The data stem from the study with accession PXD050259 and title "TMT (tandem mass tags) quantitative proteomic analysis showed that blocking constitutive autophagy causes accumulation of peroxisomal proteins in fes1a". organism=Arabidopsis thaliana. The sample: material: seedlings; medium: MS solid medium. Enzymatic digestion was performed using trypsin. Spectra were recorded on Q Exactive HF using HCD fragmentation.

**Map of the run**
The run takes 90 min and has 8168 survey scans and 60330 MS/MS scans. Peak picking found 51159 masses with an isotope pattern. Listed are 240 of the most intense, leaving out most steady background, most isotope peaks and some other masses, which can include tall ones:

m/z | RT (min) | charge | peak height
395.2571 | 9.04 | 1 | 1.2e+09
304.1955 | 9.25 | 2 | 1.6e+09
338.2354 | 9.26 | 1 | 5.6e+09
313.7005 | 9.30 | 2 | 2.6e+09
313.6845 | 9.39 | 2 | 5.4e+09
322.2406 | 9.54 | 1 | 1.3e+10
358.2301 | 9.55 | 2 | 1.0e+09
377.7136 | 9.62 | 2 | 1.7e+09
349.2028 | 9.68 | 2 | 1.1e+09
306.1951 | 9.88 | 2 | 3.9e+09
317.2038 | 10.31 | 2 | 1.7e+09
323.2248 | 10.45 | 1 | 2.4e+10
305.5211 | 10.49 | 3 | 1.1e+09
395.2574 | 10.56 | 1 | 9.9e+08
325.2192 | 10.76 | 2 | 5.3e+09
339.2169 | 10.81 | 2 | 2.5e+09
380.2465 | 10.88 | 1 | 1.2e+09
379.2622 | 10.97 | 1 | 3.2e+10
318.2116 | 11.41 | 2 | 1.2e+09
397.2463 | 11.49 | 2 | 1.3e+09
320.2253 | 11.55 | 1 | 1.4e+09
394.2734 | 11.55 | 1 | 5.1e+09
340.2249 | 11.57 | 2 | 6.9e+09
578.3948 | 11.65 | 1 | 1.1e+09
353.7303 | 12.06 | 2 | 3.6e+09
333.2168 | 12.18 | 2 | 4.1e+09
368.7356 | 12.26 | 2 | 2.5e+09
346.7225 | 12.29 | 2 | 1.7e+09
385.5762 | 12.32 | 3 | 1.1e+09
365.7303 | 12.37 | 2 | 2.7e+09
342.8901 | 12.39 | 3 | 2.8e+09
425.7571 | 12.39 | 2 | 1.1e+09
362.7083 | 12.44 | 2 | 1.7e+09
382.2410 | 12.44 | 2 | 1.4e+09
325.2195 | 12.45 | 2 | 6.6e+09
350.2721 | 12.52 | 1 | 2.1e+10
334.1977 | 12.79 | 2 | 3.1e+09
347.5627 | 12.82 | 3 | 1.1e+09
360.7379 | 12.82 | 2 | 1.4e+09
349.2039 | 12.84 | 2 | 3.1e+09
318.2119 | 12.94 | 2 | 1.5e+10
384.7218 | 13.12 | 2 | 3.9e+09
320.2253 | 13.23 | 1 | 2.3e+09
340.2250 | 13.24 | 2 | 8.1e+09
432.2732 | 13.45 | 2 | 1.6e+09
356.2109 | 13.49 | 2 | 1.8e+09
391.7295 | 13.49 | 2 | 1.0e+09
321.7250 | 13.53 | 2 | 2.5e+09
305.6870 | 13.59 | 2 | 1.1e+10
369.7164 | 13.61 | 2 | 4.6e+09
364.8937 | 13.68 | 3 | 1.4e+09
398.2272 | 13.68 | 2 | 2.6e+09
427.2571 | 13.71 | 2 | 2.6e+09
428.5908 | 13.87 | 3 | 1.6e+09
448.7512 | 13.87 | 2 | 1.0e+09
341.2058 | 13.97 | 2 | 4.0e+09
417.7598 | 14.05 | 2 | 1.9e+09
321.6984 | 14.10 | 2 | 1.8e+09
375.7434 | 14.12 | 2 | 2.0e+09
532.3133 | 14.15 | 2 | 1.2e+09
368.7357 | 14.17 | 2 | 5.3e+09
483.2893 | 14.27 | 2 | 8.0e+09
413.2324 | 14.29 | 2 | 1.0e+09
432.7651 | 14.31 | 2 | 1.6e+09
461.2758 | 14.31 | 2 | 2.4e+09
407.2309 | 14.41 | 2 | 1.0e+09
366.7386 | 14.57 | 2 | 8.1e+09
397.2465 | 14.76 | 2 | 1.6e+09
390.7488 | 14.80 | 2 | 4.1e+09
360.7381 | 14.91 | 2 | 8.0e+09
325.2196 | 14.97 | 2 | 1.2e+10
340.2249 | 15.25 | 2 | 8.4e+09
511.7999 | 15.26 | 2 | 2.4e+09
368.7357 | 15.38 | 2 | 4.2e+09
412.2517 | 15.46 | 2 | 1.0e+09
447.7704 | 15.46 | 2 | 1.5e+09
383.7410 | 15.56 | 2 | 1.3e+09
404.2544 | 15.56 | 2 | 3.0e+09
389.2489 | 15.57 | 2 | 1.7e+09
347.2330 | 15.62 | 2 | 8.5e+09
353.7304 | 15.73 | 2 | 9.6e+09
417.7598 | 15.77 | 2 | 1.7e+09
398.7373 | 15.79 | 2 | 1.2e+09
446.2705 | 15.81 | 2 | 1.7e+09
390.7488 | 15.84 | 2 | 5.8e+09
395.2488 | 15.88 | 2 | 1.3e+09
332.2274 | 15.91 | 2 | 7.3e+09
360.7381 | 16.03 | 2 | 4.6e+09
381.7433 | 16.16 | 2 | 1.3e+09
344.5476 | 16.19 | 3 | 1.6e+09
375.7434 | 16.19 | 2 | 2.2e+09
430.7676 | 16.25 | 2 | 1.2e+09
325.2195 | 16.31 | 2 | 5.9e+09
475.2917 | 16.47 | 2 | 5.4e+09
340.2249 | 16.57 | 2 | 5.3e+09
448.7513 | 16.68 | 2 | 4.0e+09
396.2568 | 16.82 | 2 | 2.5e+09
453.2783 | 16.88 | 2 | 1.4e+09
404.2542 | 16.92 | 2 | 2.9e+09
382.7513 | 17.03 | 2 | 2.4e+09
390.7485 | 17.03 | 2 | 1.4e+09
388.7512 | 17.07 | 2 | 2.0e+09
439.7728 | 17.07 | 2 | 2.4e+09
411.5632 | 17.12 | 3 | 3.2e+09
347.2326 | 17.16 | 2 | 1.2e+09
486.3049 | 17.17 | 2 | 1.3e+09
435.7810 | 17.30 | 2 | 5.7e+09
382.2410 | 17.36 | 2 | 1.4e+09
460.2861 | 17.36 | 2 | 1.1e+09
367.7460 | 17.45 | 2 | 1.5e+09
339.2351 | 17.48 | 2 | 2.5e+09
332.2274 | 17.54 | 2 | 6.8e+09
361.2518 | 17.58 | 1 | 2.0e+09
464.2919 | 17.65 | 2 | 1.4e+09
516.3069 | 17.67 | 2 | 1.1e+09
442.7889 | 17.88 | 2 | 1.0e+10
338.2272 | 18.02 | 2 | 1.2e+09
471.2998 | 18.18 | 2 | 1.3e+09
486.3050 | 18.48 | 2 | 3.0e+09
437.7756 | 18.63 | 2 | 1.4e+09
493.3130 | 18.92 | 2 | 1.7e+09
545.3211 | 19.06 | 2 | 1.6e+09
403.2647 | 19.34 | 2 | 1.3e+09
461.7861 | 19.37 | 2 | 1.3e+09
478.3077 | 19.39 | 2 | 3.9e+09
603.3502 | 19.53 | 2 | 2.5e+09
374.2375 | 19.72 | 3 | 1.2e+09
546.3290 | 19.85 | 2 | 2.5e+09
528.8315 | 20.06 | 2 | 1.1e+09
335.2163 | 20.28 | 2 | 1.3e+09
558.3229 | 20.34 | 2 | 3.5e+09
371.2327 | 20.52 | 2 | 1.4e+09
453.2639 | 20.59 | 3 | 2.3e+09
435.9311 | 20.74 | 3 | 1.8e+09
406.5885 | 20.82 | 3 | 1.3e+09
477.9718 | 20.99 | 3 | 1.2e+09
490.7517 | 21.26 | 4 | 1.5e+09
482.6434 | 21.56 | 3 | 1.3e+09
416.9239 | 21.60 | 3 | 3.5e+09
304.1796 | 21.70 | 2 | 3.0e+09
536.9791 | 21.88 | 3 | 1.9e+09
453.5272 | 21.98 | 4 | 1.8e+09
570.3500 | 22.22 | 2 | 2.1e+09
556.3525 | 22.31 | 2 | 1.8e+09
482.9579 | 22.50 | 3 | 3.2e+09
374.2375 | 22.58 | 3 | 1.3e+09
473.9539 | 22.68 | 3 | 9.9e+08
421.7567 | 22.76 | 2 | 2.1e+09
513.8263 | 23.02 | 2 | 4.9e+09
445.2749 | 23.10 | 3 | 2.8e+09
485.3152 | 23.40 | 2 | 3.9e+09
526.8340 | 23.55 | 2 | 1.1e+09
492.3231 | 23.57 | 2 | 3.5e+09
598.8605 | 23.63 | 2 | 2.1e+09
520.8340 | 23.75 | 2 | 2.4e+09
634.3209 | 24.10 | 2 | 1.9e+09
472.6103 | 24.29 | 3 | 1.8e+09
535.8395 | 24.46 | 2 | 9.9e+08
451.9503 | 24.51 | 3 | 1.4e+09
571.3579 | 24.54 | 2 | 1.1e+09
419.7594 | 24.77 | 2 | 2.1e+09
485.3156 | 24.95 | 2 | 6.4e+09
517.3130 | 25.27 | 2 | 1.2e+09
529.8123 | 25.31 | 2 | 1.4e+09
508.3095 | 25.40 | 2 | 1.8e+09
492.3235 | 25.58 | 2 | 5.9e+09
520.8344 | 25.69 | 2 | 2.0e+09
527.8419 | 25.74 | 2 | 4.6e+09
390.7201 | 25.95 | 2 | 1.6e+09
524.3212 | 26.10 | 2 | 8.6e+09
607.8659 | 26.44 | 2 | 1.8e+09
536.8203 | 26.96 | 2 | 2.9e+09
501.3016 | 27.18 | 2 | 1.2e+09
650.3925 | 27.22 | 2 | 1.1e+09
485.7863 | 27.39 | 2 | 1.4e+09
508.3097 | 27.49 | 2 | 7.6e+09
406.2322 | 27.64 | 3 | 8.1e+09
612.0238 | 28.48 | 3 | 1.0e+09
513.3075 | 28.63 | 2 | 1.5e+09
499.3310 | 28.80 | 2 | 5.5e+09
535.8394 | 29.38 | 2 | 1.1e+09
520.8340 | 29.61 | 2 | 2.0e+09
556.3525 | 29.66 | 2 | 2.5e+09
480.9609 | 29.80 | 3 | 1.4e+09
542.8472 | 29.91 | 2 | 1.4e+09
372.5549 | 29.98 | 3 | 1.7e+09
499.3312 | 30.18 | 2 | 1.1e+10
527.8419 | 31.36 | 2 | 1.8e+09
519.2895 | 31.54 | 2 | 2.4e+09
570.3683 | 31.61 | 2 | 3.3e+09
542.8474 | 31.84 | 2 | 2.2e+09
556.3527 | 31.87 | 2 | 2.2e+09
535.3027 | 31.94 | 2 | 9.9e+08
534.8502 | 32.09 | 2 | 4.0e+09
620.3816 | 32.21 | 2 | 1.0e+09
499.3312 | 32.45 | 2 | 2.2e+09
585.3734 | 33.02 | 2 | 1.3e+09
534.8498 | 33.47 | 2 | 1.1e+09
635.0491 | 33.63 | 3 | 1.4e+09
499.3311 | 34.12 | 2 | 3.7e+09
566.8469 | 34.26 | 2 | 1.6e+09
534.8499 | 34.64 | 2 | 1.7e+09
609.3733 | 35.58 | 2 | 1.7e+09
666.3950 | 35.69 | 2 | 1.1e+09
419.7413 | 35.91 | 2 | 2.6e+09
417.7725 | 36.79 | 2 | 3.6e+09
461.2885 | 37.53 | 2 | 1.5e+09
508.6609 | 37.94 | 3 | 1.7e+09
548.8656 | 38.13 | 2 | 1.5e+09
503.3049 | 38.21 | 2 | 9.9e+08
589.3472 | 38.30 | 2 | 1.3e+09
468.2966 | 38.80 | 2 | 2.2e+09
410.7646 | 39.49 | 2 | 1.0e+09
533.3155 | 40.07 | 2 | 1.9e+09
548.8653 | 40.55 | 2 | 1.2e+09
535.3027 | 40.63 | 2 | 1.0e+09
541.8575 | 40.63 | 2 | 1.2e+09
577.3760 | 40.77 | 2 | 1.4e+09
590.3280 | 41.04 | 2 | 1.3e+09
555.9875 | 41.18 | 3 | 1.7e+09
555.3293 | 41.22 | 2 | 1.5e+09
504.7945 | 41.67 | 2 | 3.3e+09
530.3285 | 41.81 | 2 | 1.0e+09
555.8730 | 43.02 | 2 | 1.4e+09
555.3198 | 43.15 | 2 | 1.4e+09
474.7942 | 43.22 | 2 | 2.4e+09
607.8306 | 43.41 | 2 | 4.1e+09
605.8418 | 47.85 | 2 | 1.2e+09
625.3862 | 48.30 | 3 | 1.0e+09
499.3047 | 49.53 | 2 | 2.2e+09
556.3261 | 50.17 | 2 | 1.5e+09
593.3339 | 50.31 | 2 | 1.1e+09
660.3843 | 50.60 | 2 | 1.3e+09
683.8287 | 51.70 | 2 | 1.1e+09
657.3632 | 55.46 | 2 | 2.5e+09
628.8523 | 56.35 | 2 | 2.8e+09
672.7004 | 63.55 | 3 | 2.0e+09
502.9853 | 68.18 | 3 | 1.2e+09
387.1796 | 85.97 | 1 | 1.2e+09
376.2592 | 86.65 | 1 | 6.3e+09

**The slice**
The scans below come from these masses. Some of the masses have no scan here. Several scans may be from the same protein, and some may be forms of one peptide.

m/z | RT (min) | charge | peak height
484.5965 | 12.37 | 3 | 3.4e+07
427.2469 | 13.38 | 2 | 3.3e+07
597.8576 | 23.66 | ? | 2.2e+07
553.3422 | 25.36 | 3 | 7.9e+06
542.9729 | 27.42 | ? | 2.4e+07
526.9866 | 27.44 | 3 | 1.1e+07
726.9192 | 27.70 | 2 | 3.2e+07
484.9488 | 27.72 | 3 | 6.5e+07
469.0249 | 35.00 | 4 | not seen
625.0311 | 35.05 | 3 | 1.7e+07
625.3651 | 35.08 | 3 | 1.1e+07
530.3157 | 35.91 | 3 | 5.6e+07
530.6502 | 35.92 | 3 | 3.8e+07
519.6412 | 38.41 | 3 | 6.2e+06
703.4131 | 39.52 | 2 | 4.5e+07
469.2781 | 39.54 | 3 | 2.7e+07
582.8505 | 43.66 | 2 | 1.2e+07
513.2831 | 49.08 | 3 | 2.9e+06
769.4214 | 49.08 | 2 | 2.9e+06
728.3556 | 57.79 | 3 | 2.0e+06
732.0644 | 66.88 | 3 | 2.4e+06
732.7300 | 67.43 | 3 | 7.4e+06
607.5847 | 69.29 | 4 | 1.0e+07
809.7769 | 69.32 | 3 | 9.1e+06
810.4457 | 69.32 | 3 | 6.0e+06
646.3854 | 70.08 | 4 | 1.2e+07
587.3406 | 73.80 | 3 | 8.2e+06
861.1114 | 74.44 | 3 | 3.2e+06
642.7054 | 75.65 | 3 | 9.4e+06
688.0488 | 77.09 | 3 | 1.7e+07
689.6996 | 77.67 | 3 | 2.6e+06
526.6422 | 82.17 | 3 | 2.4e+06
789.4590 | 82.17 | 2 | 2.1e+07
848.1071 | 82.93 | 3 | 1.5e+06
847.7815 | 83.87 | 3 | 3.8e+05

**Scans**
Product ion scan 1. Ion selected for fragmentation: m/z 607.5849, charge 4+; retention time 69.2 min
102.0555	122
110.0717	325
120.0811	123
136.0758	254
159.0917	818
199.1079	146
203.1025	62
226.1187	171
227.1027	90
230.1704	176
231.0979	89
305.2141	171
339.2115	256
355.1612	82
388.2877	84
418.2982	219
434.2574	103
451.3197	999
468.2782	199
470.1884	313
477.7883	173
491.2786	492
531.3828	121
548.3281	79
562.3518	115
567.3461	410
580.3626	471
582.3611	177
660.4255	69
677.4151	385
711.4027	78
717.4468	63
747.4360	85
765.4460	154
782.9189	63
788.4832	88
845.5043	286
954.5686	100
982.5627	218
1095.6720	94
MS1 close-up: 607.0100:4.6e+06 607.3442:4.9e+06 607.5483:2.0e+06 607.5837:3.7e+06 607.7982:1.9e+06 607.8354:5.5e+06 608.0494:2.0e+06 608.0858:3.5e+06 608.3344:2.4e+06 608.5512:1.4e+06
Match: [+304.2071]-LIEGAGHLPQEDWPEK[+304.2071] - secure, 99%
Fragment matches:
immonium E 102.06
immonium H 110.07
immonium W 159.09
int(PE-CO) 199.11
int(PQ) 226.12
int(PE) 227.10
intact tag 305.21
y_3++ 339.21
int(PQE) 355.16
b_1 418.30
y_1 451.32
int(PQED) 470.19
b_2 531.38
b_8++ 548.33
y_2-H2O 562.35
y_2 580.36
b_3 660.43
y_3 677.42
b_4 717.45
b_12++ 782.92
b_5 788.48
b_6 845.50
a_7 954.57
b_7 982.56

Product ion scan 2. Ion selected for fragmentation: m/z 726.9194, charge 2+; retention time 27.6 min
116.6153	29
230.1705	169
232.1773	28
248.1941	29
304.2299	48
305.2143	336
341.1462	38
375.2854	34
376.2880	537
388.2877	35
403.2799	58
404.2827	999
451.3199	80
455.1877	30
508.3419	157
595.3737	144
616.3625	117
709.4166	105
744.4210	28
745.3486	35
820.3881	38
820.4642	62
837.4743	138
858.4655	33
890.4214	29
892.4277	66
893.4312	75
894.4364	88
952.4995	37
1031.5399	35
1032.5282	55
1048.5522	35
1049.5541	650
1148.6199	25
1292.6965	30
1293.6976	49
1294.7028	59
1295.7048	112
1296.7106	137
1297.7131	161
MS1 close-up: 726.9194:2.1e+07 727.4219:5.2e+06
Match: [+304.2071]-VPDQNSGK[+304.2071] - secure, 99%
Fragment matches:
intact tag 305.21
int(PDQ) 341.15
a_1 376.29
b_1 404.28
y_1 451.32
int(PDQN) 455.19
y_2 508.34
y_3 595.37
b_3 616.36
y_4 709.42
b_4 744.42
y_5 837.47
b_5 858.47
y_6 952.50
y_7-H2O 1031.54
y_7-NH3 1032.53
y_7 1049.55

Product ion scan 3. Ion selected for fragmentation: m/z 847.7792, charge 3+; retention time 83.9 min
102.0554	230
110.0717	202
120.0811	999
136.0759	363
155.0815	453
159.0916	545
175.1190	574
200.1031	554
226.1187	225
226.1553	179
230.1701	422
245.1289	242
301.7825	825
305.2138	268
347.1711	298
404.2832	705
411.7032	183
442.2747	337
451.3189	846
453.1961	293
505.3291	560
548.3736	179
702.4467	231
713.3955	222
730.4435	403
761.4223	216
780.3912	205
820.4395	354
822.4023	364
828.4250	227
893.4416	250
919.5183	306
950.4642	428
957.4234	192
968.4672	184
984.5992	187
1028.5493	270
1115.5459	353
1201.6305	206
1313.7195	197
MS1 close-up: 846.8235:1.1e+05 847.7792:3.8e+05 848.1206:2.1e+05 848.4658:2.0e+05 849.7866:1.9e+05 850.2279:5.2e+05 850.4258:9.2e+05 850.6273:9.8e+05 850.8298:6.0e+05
Match: [+304.2071]-VC[+57.0215]TDSTFLITATVDEAAPGLR - secure, 99%
Fragment matches:
immonium E 102.06
immonium F 120.08
y_1 175.12
int(APG) 226.12
intact tag 305.21
b_1 404.28
y_4 442.27
y_7 713.40
b_4 780.39
y_8 828.43
b_6-H2O 950.46
b_6 968.47
y_10 1028.55
b_7 1115.55
y_13 1313.72

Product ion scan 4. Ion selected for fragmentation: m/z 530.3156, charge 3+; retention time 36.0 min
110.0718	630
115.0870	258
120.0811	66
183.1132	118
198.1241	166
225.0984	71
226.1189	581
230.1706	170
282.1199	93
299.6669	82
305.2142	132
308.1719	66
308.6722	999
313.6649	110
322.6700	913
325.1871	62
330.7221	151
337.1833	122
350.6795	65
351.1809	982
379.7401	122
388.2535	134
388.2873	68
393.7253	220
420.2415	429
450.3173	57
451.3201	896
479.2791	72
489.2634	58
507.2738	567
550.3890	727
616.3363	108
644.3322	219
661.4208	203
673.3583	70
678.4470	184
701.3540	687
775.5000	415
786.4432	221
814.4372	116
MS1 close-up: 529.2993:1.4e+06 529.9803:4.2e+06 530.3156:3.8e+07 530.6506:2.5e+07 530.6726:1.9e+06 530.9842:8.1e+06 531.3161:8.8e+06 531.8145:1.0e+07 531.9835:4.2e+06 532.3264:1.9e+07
Match: [+304.2071]-DSHGIPQVK[+304.2071] - secure, 99%
Fragment matches:
immonium H 110.07
int(PQ-CO) 198.12
int(SH) 225.10
int(PQ) 226.12
int(SHG) 282.12
intact tag 305.21
int(HGI) 308.17
b_3-H2O++ 313.66
b_3++ 322.67
int(PQV) 325.19
b_4++ 351.18
y_4-NH3++ 379.74
y_4++ 388.25
b_1 420.24
y_1 451.32
a_2 479.28
b_2-H2O 489.26
b_2 507.27
y_2 550.39
a_3 616.34
b_3 644.33
y_3-NH3 661.42
a_4 673.36
y_3 678.45
b_4 701.35
y_4 775.50
a_5 786.44
b_5 814.44

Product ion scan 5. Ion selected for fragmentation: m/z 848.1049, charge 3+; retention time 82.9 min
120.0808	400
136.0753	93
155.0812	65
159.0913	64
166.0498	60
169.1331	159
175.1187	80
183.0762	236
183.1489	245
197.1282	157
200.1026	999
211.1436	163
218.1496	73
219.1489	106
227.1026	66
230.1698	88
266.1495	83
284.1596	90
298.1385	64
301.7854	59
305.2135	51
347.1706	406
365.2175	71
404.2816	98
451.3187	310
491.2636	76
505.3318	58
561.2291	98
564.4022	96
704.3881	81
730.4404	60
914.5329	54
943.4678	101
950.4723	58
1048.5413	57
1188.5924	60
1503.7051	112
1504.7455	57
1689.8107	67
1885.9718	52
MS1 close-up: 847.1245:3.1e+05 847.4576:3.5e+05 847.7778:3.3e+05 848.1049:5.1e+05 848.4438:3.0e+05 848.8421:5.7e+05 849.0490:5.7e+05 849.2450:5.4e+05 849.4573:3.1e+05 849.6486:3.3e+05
Match: [+304.2071]-VC[+57.0215]TDSTFLITATVDEAAPGLR picked at isotope +1 - uncertain, 40%; else [+304.2071]-VTPRDANYTGPESRFC[+57.0215]VLR - outside chance, 20%
More than one peptide fits the precursor and some of the fragments.
Fragment matches (best match):
immonium F 120.08
y_1 175.12
intact tag 305.21
b_1 404.28
b_6-H2O 950.47

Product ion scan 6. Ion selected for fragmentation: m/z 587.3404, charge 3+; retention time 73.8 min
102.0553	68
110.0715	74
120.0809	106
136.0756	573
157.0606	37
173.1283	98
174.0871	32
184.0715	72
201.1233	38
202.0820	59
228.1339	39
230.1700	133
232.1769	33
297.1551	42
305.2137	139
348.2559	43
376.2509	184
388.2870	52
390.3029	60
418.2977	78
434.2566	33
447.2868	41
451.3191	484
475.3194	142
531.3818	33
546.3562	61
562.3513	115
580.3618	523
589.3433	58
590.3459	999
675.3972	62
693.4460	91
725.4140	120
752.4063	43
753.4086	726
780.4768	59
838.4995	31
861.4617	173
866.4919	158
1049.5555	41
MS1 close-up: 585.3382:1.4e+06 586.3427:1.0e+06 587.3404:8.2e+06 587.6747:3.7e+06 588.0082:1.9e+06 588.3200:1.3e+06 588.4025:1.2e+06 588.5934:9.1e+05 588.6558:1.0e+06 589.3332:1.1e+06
Match: [+304.2071]-AVDYLNSLEK[+304.2071] - secure, 99%
Fragment matches:
immonium E 102.06
immonium Y 136.08
int(SL-CO) 173.13
int(NS-CO) 174.09
int(NS-H2O) 184.07
int(SL) 201.12
int(NS) 202.08
int(LN) 228.13
intact tag 305.21
a_1 348.26
b_1 376.25
y_1 451.32
b_2 475.32
a_3 562.35
y_2 580.36
b_3 590.35
y_3 693.45
a_4 725.41
b_4 753.41
y_4 780.48
a_5 838.50
b_5 866.49
b_7-H2O 1049.56

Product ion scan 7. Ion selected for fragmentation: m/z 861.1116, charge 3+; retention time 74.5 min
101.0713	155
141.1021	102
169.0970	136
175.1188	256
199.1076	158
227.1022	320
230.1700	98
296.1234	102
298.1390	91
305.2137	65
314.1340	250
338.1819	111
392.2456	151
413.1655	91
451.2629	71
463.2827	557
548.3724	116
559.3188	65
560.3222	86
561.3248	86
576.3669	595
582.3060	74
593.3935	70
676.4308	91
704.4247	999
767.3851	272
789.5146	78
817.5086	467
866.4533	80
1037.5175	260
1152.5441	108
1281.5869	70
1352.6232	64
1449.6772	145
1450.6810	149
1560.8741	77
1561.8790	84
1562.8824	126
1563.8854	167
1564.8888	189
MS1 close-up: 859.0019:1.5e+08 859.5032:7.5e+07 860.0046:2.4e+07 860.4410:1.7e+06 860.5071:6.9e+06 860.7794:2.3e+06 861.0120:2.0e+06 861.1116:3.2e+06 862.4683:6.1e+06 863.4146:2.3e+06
Match: [+304.2071]-SAIQLPESPAEDGNVGQMLYR picked at isotope +2 - secure, 99%
Fragment matches:
immonium Q 101.07
int(PA-CO) 141.10
int(PA) 169.10
y_1 175.12
int(PE-CO) 199.11
int(PE) 227.10
int(PES-H2O) 296.12
int(PAE) 298.14
intact tag 305.21
int(PES) 314.13
y_2 338.18
b_1 392.25
int(PAED) 413.17
y_3 451.26
b_2 463.28
a_3 548.37
b_3 576.37
y_4 582.31
a_4 676.43
b_4 704.42
y_6 767.39
a_5 789.51
b_5 817.51
y_7 866.45
y_9 1037.52
y_10 1152.54
y_11 1281.59
y_12 1352.62
y_13 1449.68
y_13 isotope 1450.68

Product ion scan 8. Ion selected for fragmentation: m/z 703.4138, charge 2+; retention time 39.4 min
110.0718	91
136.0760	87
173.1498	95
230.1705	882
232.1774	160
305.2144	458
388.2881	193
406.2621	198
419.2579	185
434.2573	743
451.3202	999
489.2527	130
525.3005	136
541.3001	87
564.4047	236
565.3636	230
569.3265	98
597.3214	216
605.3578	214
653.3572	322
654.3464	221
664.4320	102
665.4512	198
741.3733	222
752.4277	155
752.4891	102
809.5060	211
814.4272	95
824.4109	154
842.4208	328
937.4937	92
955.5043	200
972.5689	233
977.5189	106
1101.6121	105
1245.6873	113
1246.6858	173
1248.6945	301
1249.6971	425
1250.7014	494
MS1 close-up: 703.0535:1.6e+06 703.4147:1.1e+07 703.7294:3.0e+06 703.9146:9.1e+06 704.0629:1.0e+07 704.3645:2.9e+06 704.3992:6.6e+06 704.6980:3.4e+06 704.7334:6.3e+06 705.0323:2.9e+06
Match: [+304.2071]-EYGSTIK[+304.2071] - secure, 99%
Fragment matches:
immonium Y 136.08
intact tag 305.21
a_1 406.26
b_1 434.26
y_1 451.32
y_2 564.40
a_2 569.33
b_2 597.32
b_3 654.35
y_3 665.45
b_4 741.37
y_4 752.49
y_5 809.51
a_5 814.43
b_5-H2O 824.41
b_5 842.42
b_6-H2O 937.49
b_6 955.50
y_6 972.57

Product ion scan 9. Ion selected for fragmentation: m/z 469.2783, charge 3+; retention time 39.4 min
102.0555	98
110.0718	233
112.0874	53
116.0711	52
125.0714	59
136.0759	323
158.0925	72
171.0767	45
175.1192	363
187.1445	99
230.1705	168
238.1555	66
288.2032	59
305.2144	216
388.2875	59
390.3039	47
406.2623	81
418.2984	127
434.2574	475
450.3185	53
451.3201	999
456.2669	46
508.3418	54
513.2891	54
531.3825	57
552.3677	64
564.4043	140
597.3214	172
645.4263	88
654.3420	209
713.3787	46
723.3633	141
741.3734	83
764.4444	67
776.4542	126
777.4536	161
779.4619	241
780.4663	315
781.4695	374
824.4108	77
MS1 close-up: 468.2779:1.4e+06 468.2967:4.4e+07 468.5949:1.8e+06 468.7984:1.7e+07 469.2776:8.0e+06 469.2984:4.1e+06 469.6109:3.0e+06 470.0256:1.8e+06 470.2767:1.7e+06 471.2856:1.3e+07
The same neutral mass as scan 8, at another charge and at about the same time. Recurring here: that scan's b_1, b_2, b_3, b_4, y_1 and y_2.
Match: [+304.2071]-EYGSTIK[+304.2071] - secure, 99%
Fragment matches:
immonium E 102.06
immonium Y 136.08
intact tag 305.21
a_1 406.26
b_1 434.26
y_1 451.32
y_2 564.40
b_2 597.32
b_3 654.34
a_4 713.38
b_4-H2O 723.36
b_4 741.37
b_5-H2O 824.41

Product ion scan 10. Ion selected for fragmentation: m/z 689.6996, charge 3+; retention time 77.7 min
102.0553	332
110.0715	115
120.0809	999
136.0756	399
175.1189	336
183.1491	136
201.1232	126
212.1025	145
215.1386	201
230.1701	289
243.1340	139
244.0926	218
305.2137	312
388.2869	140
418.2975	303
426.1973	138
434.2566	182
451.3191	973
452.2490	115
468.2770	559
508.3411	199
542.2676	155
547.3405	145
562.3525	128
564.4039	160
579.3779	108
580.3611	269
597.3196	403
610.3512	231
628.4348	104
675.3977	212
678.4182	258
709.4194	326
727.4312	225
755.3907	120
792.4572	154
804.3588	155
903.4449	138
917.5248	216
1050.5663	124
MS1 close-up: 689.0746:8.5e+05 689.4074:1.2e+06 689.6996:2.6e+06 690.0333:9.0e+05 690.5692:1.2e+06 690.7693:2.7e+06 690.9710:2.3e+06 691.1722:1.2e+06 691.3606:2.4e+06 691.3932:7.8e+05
Match: [+304.2071]-FGTVLENVVFDEHTR - probable, 90%
Fragment matches:
immonium E 102.06
immonium H 110.07
immonium F 120.08
y_1 175.12
intact tag 305.21
y_4 542.27
b_3 610.35
b_4 709.42
y_6 804.36

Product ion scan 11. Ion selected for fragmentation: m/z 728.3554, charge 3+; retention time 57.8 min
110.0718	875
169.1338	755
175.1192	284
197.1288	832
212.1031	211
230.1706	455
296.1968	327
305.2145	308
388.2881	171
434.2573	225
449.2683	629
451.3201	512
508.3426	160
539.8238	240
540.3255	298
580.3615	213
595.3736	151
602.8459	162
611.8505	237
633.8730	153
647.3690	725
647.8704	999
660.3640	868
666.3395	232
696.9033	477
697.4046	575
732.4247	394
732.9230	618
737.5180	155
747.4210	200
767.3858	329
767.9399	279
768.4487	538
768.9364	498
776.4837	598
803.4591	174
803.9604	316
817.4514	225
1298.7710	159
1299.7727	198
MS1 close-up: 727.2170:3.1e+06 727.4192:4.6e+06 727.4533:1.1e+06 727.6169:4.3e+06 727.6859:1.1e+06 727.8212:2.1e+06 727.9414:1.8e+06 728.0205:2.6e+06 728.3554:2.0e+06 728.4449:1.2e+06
Match: [+304.2071]-GSPNIEMDEHTFMVNR picked at isotope +2 - favoured, 80%
Fragment matches:
immonium H 110.07
y_1 175.12
intact tag 305.21
b_2 449.27
b_4 660.36
y_5 666.34
y_6 767.39

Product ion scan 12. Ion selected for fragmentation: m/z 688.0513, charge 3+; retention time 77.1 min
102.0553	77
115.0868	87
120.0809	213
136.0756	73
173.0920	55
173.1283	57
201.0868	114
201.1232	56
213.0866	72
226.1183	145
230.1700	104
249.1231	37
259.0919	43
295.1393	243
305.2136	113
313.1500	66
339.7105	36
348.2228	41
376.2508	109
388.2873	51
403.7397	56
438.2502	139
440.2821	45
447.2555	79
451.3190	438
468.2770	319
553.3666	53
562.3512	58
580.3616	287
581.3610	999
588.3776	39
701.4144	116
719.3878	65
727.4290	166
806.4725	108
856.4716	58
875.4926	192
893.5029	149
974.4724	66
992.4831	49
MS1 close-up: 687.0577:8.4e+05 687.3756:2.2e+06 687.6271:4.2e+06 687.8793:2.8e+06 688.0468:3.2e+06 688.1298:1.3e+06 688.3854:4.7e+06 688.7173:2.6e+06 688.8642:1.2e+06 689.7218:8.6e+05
Match: [+304.2071]-YLPQSIAEEFEK[+304.2071] - secure, 99%
Fragment matches:
immonium E 102.06
immonium F 120.08
immonium Y 136.08
int(AE-CO) 173.09
int(SI-CO) 173.13
int(AE) 201.09
int(SI) 201.12
int(PQ) 226.12
int(EE) 259.09
int(PQS-H2O) 295.14
intact tag 305.21
int(PQS) 313.15
a_1 440.28
y_1 451.32
b_1 468.28
a_2 553.37
y_2-H2O 562.35
y_2 580.36
b_2 581.36
y_3 727.43
b_4 806.47
y_4 856.47
b_5-H2O 875.49
b_5 893.50

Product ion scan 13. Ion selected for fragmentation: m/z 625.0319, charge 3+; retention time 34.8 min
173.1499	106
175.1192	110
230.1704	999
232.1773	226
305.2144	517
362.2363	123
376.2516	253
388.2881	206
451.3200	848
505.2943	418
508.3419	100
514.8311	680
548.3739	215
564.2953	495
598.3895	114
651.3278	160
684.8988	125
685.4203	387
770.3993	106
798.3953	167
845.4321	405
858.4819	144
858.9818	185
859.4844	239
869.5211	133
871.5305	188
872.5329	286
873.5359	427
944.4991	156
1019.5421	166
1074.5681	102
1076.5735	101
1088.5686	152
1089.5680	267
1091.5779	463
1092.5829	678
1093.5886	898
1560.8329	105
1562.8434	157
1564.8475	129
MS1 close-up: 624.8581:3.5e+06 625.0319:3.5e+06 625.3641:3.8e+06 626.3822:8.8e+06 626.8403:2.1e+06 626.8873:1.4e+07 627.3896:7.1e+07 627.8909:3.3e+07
Match: [+304.2071]-AEPQDPIRNPK[+304.2071] - secure, 99%
Fragment matches:
intact tag 305.21
b_1 376.25
y_1 451.32
b_2 505.29
y_6++ 514.83
y_2 548.37
y_9++ 684.90
b_5 845.43

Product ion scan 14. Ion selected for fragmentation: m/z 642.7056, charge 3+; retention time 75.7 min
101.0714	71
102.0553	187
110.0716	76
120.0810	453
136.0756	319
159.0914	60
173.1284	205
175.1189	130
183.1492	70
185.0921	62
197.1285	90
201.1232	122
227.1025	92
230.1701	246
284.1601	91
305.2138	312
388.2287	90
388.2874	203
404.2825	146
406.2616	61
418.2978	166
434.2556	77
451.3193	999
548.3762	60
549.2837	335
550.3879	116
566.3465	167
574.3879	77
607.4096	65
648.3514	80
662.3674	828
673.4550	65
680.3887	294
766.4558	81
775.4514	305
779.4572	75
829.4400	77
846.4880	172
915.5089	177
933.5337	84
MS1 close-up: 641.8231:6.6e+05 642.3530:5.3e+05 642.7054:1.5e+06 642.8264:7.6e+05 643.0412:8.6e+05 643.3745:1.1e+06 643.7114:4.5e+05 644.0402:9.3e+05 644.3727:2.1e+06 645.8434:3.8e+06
Match: [+304.2071]-EDLIASLTVNDK[+304.2071] - secure, 99%
Fragment matches:
immonium E 102.06
int(SL-CO) 173.13
int(SL) 201.12
intact tag 305.21
a_1 406.26
b_1 434.26
y_1 451.32
b_2 549.28
y_2 566.35
b_3 662.37
y_3 680.39
b_4 775.45
y_4 779.46
b_5 846.49
b_6-H2O 915.51

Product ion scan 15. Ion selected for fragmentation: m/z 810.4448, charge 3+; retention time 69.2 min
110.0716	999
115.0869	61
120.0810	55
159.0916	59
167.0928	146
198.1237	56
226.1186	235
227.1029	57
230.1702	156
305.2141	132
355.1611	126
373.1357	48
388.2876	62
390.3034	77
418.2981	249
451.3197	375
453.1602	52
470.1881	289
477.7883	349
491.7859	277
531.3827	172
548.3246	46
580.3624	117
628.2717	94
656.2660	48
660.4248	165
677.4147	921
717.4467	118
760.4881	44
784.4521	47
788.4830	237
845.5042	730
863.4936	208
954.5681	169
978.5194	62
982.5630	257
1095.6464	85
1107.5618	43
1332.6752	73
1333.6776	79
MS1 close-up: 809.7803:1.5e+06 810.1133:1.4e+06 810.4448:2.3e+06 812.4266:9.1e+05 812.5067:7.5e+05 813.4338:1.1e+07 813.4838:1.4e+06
Match: [+304.2071]-LIEGAGHLPQEDWPEK[+304.2071] picked at isotope +2 - secure, 99%
Fragment matches:
immonium H 110.07
immonium W 159.09
int(PQ-CO) 198.12
int(PQ) 226.12
int(PE) 227.10
intact tag 305.21
int(PQE) 355.16
int(QED) 373.14
a_1 390.30
b_1 418.30
y_1 451.32
int(PQED) 470.19
b_7++ 491.79
b_2 531.38
b_8++ 548.32
y_2 580.36
int(PQEDW) 656.27
b_3 660.42
y_3 677.41
b_4 717.45
a_5 760.49
b_5 788.48
b_6 845.50
y_4 863.49
a_7 954.57
y_5 978.52
b_7 982.56
b_8 1095.65
y_6 1107.56
y_8 1332.68
y_8 isotope 1333.68

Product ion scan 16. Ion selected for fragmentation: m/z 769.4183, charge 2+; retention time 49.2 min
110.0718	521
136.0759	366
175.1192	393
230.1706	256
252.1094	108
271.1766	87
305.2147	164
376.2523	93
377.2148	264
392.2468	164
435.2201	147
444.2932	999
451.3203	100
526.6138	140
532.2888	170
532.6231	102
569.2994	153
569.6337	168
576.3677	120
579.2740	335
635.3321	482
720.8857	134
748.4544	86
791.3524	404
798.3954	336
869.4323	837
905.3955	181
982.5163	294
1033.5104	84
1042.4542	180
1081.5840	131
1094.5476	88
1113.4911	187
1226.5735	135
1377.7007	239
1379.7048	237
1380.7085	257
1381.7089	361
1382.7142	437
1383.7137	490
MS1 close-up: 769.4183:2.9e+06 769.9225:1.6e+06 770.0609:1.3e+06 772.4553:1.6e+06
Match: [+304.2071]-SLATAC[+57.0215]ADGVIR - secure, 99%
Fragment matches:
y_1 175.12
y_2-NH3 271.18
intact tag 305.21
b_1 392.25
y_4 444.29
b_3 576.37
b_5 748.45
y_10 1033.51
b_8 1094.55

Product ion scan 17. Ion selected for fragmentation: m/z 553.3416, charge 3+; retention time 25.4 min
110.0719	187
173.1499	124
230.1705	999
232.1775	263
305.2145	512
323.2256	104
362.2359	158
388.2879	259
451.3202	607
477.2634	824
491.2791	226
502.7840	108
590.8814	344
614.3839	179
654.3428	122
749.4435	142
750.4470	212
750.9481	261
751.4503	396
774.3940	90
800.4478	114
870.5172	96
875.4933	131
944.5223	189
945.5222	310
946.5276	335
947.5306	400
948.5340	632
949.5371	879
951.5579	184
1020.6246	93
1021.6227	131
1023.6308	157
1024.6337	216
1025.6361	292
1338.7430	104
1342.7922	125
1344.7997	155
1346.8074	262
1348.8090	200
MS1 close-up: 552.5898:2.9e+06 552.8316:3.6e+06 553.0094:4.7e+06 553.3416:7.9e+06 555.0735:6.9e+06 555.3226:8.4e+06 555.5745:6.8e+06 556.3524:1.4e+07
Match: [+304.2071]-GDPAEK[+304.2071]K[+304.2071] picked at isotope +1 - probable, 95%
Fragment matches:
intact tag 305.21
b_1 362.24
y_1 451.32
b_2 477.26
y_5++ 590.88
b_5 774.39

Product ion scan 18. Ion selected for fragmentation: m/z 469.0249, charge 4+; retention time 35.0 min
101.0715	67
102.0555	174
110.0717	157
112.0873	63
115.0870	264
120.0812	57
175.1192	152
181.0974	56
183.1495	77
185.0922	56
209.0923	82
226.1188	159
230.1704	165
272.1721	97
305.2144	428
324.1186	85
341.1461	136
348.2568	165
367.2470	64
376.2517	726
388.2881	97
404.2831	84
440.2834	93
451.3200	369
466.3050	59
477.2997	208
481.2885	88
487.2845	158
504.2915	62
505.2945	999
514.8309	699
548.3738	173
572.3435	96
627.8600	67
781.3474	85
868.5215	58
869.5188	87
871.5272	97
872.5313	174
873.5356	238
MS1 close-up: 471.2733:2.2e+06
Same neutral mass as scan 13, in a different charge state and at about the same time. Recurring here: scan 13's b_1, b_2, y_1, y_2 and y_6++.
Match: [+304.2071]-AEPQDPIRNPK[+304.2071] - secure, 99%
Fragment matches:
immonium Q 101.07
immonium E 102.06
immonium R-NH3 112.09
int(PQ) 226.12
intact tag 305.21
int(PQD) 341.15
a_1 348.26
int(PIR) 367.25
b_1 376.25
y_1 451.32
y_5++ 466.31
a_2 477.30
int(PIRN) 481.29
b_2-H2O 487.28
b_2 505.29
y_6++ 514.83
y_2 548.37
y_7++ 572.34
y_8-NH3++ 627.86

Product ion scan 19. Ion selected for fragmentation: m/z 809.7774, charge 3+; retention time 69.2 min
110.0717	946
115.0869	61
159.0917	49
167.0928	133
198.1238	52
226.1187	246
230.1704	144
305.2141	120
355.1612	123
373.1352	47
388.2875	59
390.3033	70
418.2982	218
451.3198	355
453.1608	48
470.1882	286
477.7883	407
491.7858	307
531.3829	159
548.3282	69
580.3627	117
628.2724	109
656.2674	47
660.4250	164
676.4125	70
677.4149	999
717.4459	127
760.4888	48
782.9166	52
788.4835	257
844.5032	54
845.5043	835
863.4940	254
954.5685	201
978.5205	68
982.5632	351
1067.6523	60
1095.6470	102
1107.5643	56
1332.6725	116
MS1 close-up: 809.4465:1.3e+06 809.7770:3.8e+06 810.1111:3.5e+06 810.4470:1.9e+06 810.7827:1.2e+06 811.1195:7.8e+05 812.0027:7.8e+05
The same neutral mass as scan 1, at another charge and at about the same time. The peaks in common include scan 1's b_5, b_6, b_7, b_8++, b_12++, y_1, y_2 and y_3.
Match: [+304.2071]-LIEGAGHLPQEDWPEK[+304.2071] - secure, 99%
Fragment matches:
immonium H 110.07
immonium W 159.09
int(PQ-CO) 198.12
int(PQ) 226.12
intact tag 305.21
int(PQE) 355.16
int(QED) 373.14
a_1 390.30
b_1 418.30
y_1 451.32
int(PQED) 470.19
b_7++ 491.79
b_2 531.38
b_8++ 548.33
y_2 580.36
int(PQEDW) 656.27
b_3 660.43
y_3 677.41
b_4 717.45
a_5 760.49
b_12++ 782.92
b_5 788.48
b_6 845.50
y_4 863.49
a_7 954.57
y_5 978.52
b_7 982.56
a_8 1067.65
b_8 1095.65
y_6 1107.56
y_8 1332.67

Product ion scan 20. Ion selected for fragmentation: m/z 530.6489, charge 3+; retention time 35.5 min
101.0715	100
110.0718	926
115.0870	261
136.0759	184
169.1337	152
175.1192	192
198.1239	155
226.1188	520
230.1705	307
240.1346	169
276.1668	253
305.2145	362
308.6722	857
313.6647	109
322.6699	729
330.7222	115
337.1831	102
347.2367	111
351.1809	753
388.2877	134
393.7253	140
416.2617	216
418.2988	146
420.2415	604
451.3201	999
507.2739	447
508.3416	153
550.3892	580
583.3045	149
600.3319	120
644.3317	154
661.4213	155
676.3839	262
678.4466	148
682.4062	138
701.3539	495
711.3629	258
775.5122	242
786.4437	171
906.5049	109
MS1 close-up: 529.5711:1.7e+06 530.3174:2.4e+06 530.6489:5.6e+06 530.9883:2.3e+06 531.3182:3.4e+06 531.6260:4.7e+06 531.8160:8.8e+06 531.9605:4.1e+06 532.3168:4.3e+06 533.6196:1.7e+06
Match: [+304.2071]-DSHGIPQVK[+304.2071] picked at isotope +1 - secure, 99%
Fragment matches:
immonium Q 101.07
immonium H 110.07
int(PQ-CO) 198.12
int(PQ) 226.12
intact tag 305.21
b_3-H2O++ 313.66
b_3++ 322.67
b_4++ 351.18
b_1 420.24
y_1 451.32
b_2 507.27
y_2 550.39
b_3 644.33
y_3-NH3 661.42
y_3 678.45
b_4 701.35

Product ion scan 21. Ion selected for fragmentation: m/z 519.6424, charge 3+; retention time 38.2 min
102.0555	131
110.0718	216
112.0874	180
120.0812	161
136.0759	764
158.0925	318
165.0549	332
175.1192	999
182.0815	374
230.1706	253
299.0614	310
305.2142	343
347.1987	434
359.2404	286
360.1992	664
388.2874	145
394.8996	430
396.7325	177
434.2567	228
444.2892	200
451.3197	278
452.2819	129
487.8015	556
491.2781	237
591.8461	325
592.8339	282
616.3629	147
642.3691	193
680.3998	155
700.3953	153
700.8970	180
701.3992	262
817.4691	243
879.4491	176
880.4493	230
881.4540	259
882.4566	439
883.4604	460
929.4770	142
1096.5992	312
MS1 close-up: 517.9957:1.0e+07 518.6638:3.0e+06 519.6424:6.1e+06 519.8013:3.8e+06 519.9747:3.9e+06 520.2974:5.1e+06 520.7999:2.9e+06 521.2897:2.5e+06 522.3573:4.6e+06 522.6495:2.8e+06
Match: [+304.2071]-RPPGLTEEVVR - probable, 90%
Fragment matches:
immonium E 102.06
immonium R-NH3 112.09
y_1-NH3 158.09
y_1 175.12
intact tag 305.21
y_9-H2O++ 491.28
b_8++ 592.83
b_9++ 642.37
y_10 1096.60

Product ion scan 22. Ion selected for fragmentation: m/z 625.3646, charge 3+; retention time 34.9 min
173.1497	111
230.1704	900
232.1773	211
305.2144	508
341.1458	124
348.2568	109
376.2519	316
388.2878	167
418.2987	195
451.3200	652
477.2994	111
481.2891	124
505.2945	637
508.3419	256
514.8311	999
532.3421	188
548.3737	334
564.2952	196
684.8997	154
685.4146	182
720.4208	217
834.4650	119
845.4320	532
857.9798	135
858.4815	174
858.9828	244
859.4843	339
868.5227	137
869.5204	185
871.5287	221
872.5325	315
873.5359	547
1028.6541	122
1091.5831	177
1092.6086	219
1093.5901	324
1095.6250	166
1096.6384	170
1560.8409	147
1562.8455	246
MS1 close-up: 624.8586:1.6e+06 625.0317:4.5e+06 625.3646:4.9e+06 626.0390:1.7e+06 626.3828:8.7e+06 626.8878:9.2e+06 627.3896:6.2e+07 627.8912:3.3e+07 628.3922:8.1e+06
Match: [+304.2071]-AEPQDPIRNPK[+304.2071] picked at isotope +1 - secure, 99%
Fragment matches:
intact tag 305.21
int(PQD) 341.15
a_1 348.26
b_1 376.25
y_1 451.32
a_2 477.30
int(PIRN) 481.29
b_2 505.29
y_6++ 514.83
y_2 548.37
y_9++ 684.90
b_5 845.43
y_6 1028.65

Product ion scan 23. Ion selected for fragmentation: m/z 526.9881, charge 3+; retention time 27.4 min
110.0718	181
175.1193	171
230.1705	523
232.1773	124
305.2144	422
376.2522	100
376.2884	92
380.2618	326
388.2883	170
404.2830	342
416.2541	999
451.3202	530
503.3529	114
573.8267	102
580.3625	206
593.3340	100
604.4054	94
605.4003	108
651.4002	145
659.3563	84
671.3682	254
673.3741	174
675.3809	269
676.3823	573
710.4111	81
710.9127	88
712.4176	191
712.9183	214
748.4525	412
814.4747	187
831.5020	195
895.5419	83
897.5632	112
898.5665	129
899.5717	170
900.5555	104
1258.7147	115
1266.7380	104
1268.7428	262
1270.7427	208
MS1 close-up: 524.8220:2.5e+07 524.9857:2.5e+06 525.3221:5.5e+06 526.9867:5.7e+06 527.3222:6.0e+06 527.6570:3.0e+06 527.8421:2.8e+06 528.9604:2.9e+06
Match: [+304.2071]-VVRGDPAEK[+304.2071] - probable, 95%
Fragment matches:
intact tag 305.21
a_1 376.29
b_1 404.28
b_5++ 416.25
y_1 451.32
b_2 503.35
y_2 580.36
y_3 651.40
y_4 748.45
b_5-NH3 814.47
b_5 831.50

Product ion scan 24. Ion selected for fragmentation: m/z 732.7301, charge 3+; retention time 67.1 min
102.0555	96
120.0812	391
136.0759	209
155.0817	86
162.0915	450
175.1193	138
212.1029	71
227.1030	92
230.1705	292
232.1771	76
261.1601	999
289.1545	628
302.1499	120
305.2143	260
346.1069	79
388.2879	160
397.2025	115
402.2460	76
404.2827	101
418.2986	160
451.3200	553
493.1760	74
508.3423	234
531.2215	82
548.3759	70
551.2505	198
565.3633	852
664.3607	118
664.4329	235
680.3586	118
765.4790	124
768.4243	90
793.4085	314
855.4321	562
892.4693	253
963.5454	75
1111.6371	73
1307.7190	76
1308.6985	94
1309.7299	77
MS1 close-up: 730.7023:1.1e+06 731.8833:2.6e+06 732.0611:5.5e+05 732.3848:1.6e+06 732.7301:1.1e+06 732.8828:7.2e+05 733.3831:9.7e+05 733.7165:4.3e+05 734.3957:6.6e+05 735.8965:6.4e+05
Match: [+304.2071]-EM[+15.9949]VILGTQYAGEMK[+304.2071] picked at isotope +2 - outside chance, 35%
Fragment matches:
immonium E 102.06
immonium Y 136.08
intact tag 305.21
y_1 451.32
b_3 680.36
y_4 768.42
b_6 963.55

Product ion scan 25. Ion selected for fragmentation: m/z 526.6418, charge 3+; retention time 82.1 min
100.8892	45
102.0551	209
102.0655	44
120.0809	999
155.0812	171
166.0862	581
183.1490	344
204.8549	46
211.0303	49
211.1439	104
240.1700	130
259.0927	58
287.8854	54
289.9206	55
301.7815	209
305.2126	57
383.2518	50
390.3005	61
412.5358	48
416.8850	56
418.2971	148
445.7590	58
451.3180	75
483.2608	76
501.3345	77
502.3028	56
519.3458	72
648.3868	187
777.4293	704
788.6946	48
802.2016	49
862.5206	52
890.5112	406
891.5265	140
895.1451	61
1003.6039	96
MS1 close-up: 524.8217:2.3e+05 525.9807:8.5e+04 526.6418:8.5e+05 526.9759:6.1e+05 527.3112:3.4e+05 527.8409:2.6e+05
Match: [+304.2071]-LTEEILAAGPIF - secure, 99%
Fragment matches:
immonium E 102.06
immonium F 120.08
int(GP) 155.08
y_1 166.09
int(PI-CO) 183.15
int(PI) 211.14
int(EE) 259.09
intact tag 305.21
a_1 390.30
b_1 418.30
b_2-H2O 501.33
b_2 519.35
b_3 648.39
b_4 777.43
a_5 862.52
b_5 890.51
b_6 1003.60

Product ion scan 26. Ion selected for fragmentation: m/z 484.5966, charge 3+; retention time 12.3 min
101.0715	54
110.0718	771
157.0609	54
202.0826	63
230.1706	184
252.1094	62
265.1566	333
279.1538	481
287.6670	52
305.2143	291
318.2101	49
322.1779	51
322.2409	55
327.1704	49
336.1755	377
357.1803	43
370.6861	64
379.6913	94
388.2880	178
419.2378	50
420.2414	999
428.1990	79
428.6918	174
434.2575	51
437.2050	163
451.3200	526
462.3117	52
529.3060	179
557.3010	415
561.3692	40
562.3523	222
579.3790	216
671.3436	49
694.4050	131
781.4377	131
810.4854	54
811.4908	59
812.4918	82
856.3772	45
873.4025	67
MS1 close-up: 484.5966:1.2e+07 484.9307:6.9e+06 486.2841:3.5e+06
Match: [+304.2071]-DHNSDQK[+304.2071] - secure, 99%
Fragment matches:
immonium Q 101.07
immonium H 110.07
int(NS) 202.08
int(HN) 252.11
b_2++ 279.15
intact tag 305.21
b_3-H2O++ 327.17
b_3++ 336.18
b_4-H2O++ 370.69
b_4++ 379.69
b_1 420.24
b_5-H2O++ 428.20
b_5-NH3++ 428.69
b_5++ 437.21
y_1 451.32
a_2 529.31
b_2 557.30
y_2-H2O 561.37
y_2-NH3 562.35
y_2 579.38
b_3 671.34
y_3 694.41
y_4 781.44
b_5-NH3 856.38
b_5 873.40

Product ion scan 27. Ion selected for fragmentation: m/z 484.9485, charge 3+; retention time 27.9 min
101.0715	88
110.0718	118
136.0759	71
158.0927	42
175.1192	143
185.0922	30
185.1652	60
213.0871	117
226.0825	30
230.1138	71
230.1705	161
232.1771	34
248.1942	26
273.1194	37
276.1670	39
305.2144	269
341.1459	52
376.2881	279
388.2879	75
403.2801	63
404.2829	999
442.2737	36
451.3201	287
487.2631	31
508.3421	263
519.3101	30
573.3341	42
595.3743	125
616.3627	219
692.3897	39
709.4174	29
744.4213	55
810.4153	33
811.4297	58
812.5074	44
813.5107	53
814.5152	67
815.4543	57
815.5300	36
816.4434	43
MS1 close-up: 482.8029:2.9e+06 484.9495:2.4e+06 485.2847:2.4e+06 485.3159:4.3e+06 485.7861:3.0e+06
The same neutral mass as scan 2, at another charge and at about the same time. The peaks in common include that scan's b_1, b_3, b_4, y_1, y_2, y_3 and y_4.
Match: [+304.2071]-VPDQNSGK[+304.2071] - secure, 99%
Fragment matches:
immonium Q 101.07
int(PD-CO) 185.09
int(PD) 213.09
intact tag 305.21
int(PDQ) 341.15
a_1 376.29
b_1 404.28
y_1 451.32
y_2 508.34
y_3 595.37
b_3 616.36
y_4-NH3 692.39
y_4 709.42
b_4 744.42

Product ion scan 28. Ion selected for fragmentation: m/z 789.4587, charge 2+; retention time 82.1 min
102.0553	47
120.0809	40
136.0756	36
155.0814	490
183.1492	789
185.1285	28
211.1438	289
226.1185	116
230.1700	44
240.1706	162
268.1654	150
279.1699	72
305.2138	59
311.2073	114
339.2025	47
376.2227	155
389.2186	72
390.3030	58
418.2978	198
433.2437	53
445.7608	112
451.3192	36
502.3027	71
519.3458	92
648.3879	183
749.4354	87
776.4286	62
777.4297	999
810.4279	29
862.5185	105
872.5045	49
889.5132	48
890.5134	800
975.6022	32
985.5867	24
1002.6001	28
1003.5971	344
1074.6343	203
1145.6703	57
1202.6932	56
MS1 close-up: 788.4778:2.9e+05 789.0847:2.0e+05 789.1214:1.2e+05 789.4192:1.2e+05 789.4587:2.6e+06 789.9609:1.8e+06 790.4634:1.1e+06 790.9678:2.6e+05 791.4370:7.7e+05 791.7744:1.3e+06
The same neutral mass as scan 25, in a different charge state and at about the same time. The peaks in common include that scan's b_1, b_2, b_3, b_4, b_5 and b_6.
Match: [+304.2071]-LTEEILAAGPIF - secure, 99%
Fragment matches:
immonium E 102.06
immonium F 120.08
int(GP) 155.08
int(PI-CO) 183.15
int(LA) 185.13
int(PI) 211.14
int(AGP) 226.12
int(GPI) 268.17
y_2 279.17
intact tag 305.21
int(AGPI) 339.20
y_3 376.22
a_1 390.30
b_1 418.30
y_4 433.24
b_2 519.35
b_3 648.39
a_4 749.44
b_4 777.43
a_5 862.52
b_5-H2O 872.50
b_5 890.51
a_6 975.60
b_6-H2O 985.59
b_6 1003.60
b_7 1074.63
b_8 1145.67
b_9 1202.69

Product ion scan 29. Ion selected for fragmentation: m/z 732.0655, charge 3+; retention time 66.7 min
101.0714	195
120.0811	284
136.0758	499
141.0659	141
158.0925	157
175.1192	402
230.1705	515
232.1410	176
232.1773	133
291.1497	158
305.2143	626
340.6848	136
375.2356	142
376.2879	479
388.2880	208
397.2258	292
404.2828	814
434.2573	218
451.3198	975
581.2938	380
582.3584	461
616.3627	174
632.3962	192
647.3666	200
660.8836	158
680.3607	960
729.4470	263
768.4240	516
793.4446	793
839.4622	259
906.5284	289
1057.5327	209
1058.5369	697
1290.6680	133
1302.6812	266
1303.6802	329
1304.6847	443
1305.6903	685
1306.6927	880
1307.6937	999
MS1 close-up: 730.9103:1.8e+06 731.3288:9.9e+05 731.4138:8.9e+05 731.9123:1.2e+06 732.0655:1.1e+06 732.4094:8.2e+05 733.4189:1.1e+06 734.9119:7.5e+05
Match: [+304.2071]-EM[+15.9949]VILGTQYAGEMK[+304.2071] - secure, 99%
Fragment matches:
immonium Q 101.07
immonium Y 136.08
intact tag 305.21
b_1 434.26
y_1 451.32
b_2 581.29
y_2 582.36
b_3-CH4SO 616.36
b_3 680.36
b_4-CH4SO 729.45
y_4 768.42
b_4 793.44
y_5 839.46
b_5 906.53

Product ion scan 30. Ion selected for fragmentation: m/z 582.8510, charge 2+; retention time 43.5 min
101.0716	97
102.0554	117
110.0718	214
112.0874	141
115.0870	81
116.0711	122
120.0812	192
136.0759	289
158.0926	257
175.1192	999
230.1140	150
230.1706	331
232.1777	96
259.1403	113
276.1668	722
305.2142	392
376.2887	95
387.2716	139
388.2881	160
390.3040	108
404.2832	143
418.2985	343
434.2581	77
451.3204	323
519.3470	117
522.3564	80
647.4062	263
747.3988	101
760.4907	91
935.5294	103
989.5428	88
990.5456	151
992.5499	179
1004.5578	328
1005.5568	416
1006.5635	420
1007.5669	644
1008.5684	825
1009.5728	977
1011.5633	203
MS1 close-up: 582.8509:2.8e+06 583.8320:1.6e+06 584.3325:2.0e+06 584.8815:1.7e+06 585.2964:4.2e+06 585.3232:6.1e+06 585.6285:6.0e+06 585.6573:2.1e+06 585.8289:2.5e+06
Match: [+304.2071]-LTQLETR - secure, 99%
Fragment matches:
immonium Q 101.07
immonium E 102.06
immonium R-NH3 112.09
y_1-NH3 158.09
y_1 175.12
y_2-NH3 259.14
y_2 276.17
intact tag 305.21
a_1 390.30
b_1 418.30
b_2 519.35
b_3 647.41
y_6 747.40
b_4 760.49

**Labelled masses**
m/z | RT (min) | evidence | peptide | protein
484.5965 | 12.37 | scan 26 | [+304.2071]-DHNSDQK[+304.2071] | VDAC1
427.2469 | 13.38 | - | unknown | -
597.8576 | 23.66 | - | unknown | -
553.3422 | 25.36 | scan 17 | [+304.2071]-GDPAEK[+304.2071]K[+304.2071] picked at isotope +1 | PCK1
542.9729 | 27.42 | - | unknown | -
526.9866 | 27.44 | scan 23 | [+304.2071]-VVRGDPAEK[+304.2071] | PCK1
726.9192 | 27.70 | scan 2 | [+304.2071]-VPDQNSGK[+304.2071] | VDAC1
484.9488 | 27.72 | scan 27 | [+304.2071]-VPDQNSGK[+304.2071] | VDAC1
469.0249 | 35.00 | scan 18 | [+304.2071]-AEPQDPIRNPK[+304.2071] | hypothetical protein (A0A7G2EYW1)
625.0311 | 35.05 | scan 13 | [+304.2071]-AEPQDPIRNPK[+304.2071] | hypothetical protein (A0A7G2EYW1)
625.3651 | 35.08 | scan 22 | [+304.2071]-AEPQDPIRNPK[+304.2071] picked at isotope +1 | hypothetical protein (A0A7G2EYW1)
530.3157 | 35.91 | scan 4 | [+304.2071]-DSHGIPQVK[+304.2071] | hypothetical protein (A0A7G2EYW1) (or a close relative)
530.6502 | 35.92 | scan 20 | [+304.2071]-DSHGIPQVK[+304.2071] picked at isotope +1 | hypothetical protein (A0A7G2EYW1) (or a close relative)
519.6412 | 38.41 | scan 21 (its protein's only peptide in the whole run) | [+304.2071]-RPPGLTEEVVR | RH28 (rests on one peptide)
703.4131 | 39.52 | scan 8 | [+304.2071]-EYGSTIK[+304.2071] | hypothetical protein (A0A178W824)
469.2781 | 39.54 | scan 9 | [+304.2071]-EYGSTIK[+304.2071] | hypothetical protein (A0A178W824)
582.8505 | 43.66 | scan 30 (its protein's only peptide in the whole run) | [+304.2071]-LTQLETR | AT5G14540 protein (B9DHK3) (rests on one peptide)
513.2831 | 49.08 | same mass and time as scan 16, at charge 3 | [+304.2071]-SLATAC[+57.0215]ADGVIR | hypothetical protein (A0A7G2EYW1)
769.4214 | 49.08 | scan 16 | [+304.2071]-SLATAC[+57.0215]ADGVIR | hypothetical protein (A0A7G2EYW1)
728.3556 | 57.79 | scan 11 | [+304.2071]-GSPNIEMDEHTFMVNR picked at isotope +2 (uncertain) | PCK1, if the peptide is right
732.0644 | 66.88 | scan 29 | [+304.2071]-EM[+15.9949]VILGTQYAGEMK[+304.2071] | PCK1 (or a close relative)
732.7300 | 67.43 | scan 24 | [+304.2071]-EM[+15.9949]VILGTQYAGEMK[+304.2071] picked at isotope +2 (only a guess) | PCK1 (or a close relative), if the peptide is right
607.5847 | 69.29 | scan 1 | [+304.2071]-LIEGAGHLPQEDWPEK[+304.2071] | hypothetical protein (A0A178W824)
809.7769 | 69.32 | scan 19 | [+304.2071]-LIEGAGHLPQEDWPEK[+304.2071] | hypothetical protein (A0A178W824)
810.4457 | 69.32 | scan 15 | [+304.2071]-LIEGAGHLPQEDWPEK[+304.2071] picked at isotope +2 | hypothetical protein (A0A178W824)
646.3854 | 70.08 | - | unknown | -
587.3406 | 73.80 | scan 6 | [+304.2071]-AVDYLNSLEK[+304.2071] | PCK1
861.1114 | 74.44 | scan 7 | [+304.2071]-SAIQLPESPAEDGNVGQMLYR picked at isotope +2 | hypothetical protein (A0A178W824)
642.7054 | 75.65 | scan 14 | [+304.2071]-EDLIASLTVNDK[+304.2071] | VDAC1
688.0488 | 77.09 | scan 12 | [+304.2071]-YLPQSIAEEFEK[+304.2071] | hypothetical protein (A0A178W824)
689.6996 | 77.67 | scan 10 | [+304.2071]-FGTVLENVVFDEHTR | PCK1 (or a close relative)
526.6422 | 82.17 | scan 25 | [+304.2071]-LTEEILAAGPIF | PCK1
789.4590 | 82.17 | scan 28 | [+304.2071]-LTEEILAAGPIF | PCK1
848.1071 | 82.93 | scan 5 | [+304.2071]-VC[+57.0215]TDSTFLITATVDEAAPGLR picked at isotope +1 (only a guess) | VDAC1, if the peptide is right
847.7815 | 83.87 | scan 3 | [+304.2071]-VC[+57.0215]TDSTFLITATVDEAAPGLR | VDAC1

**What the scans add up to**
- Scans 1, 7, 8, 9, 12, 15 and 19: 4 peptides of hypothetical protein (At1g52510, A0A178W824). These scans cover residues 74-94, 101-107, 335-346 and 356-371 of its 380 residues.
- Scans 2, 3, 14, 26 and 27: 4 peptides of Mitochondrial outer membrane protein porin 1 (VDAC1, Q9SRH5). These scans cover residues 22-28, 71-91, 98-105 and 167-178 of its 276 residues. Scan 5 may belong here too.
- Scans 4, 13, 16, 18, 20 and 22: 3 peptides of hypothetical protein (AT9943_LOCUS14412, A0A7G2EYW1). These scans cover residues 40-50, 100-111 and 478-486 of its 573 residues. 1 of the peptides could also come from a close relative.
- Scans 6, 10, 17, 23, 25, 28 and 29: 6 peptides of Phosphoenolpyruvate carboxykinase (ATP) 1 (PCK1, Q9T074). These scans cover residues 107-116, 229-238, 320-333, 427-441 and 660-671 of its 671 residues. 2 of the peptides could also come from a close relative. Scans 11 and 24 may belong here too.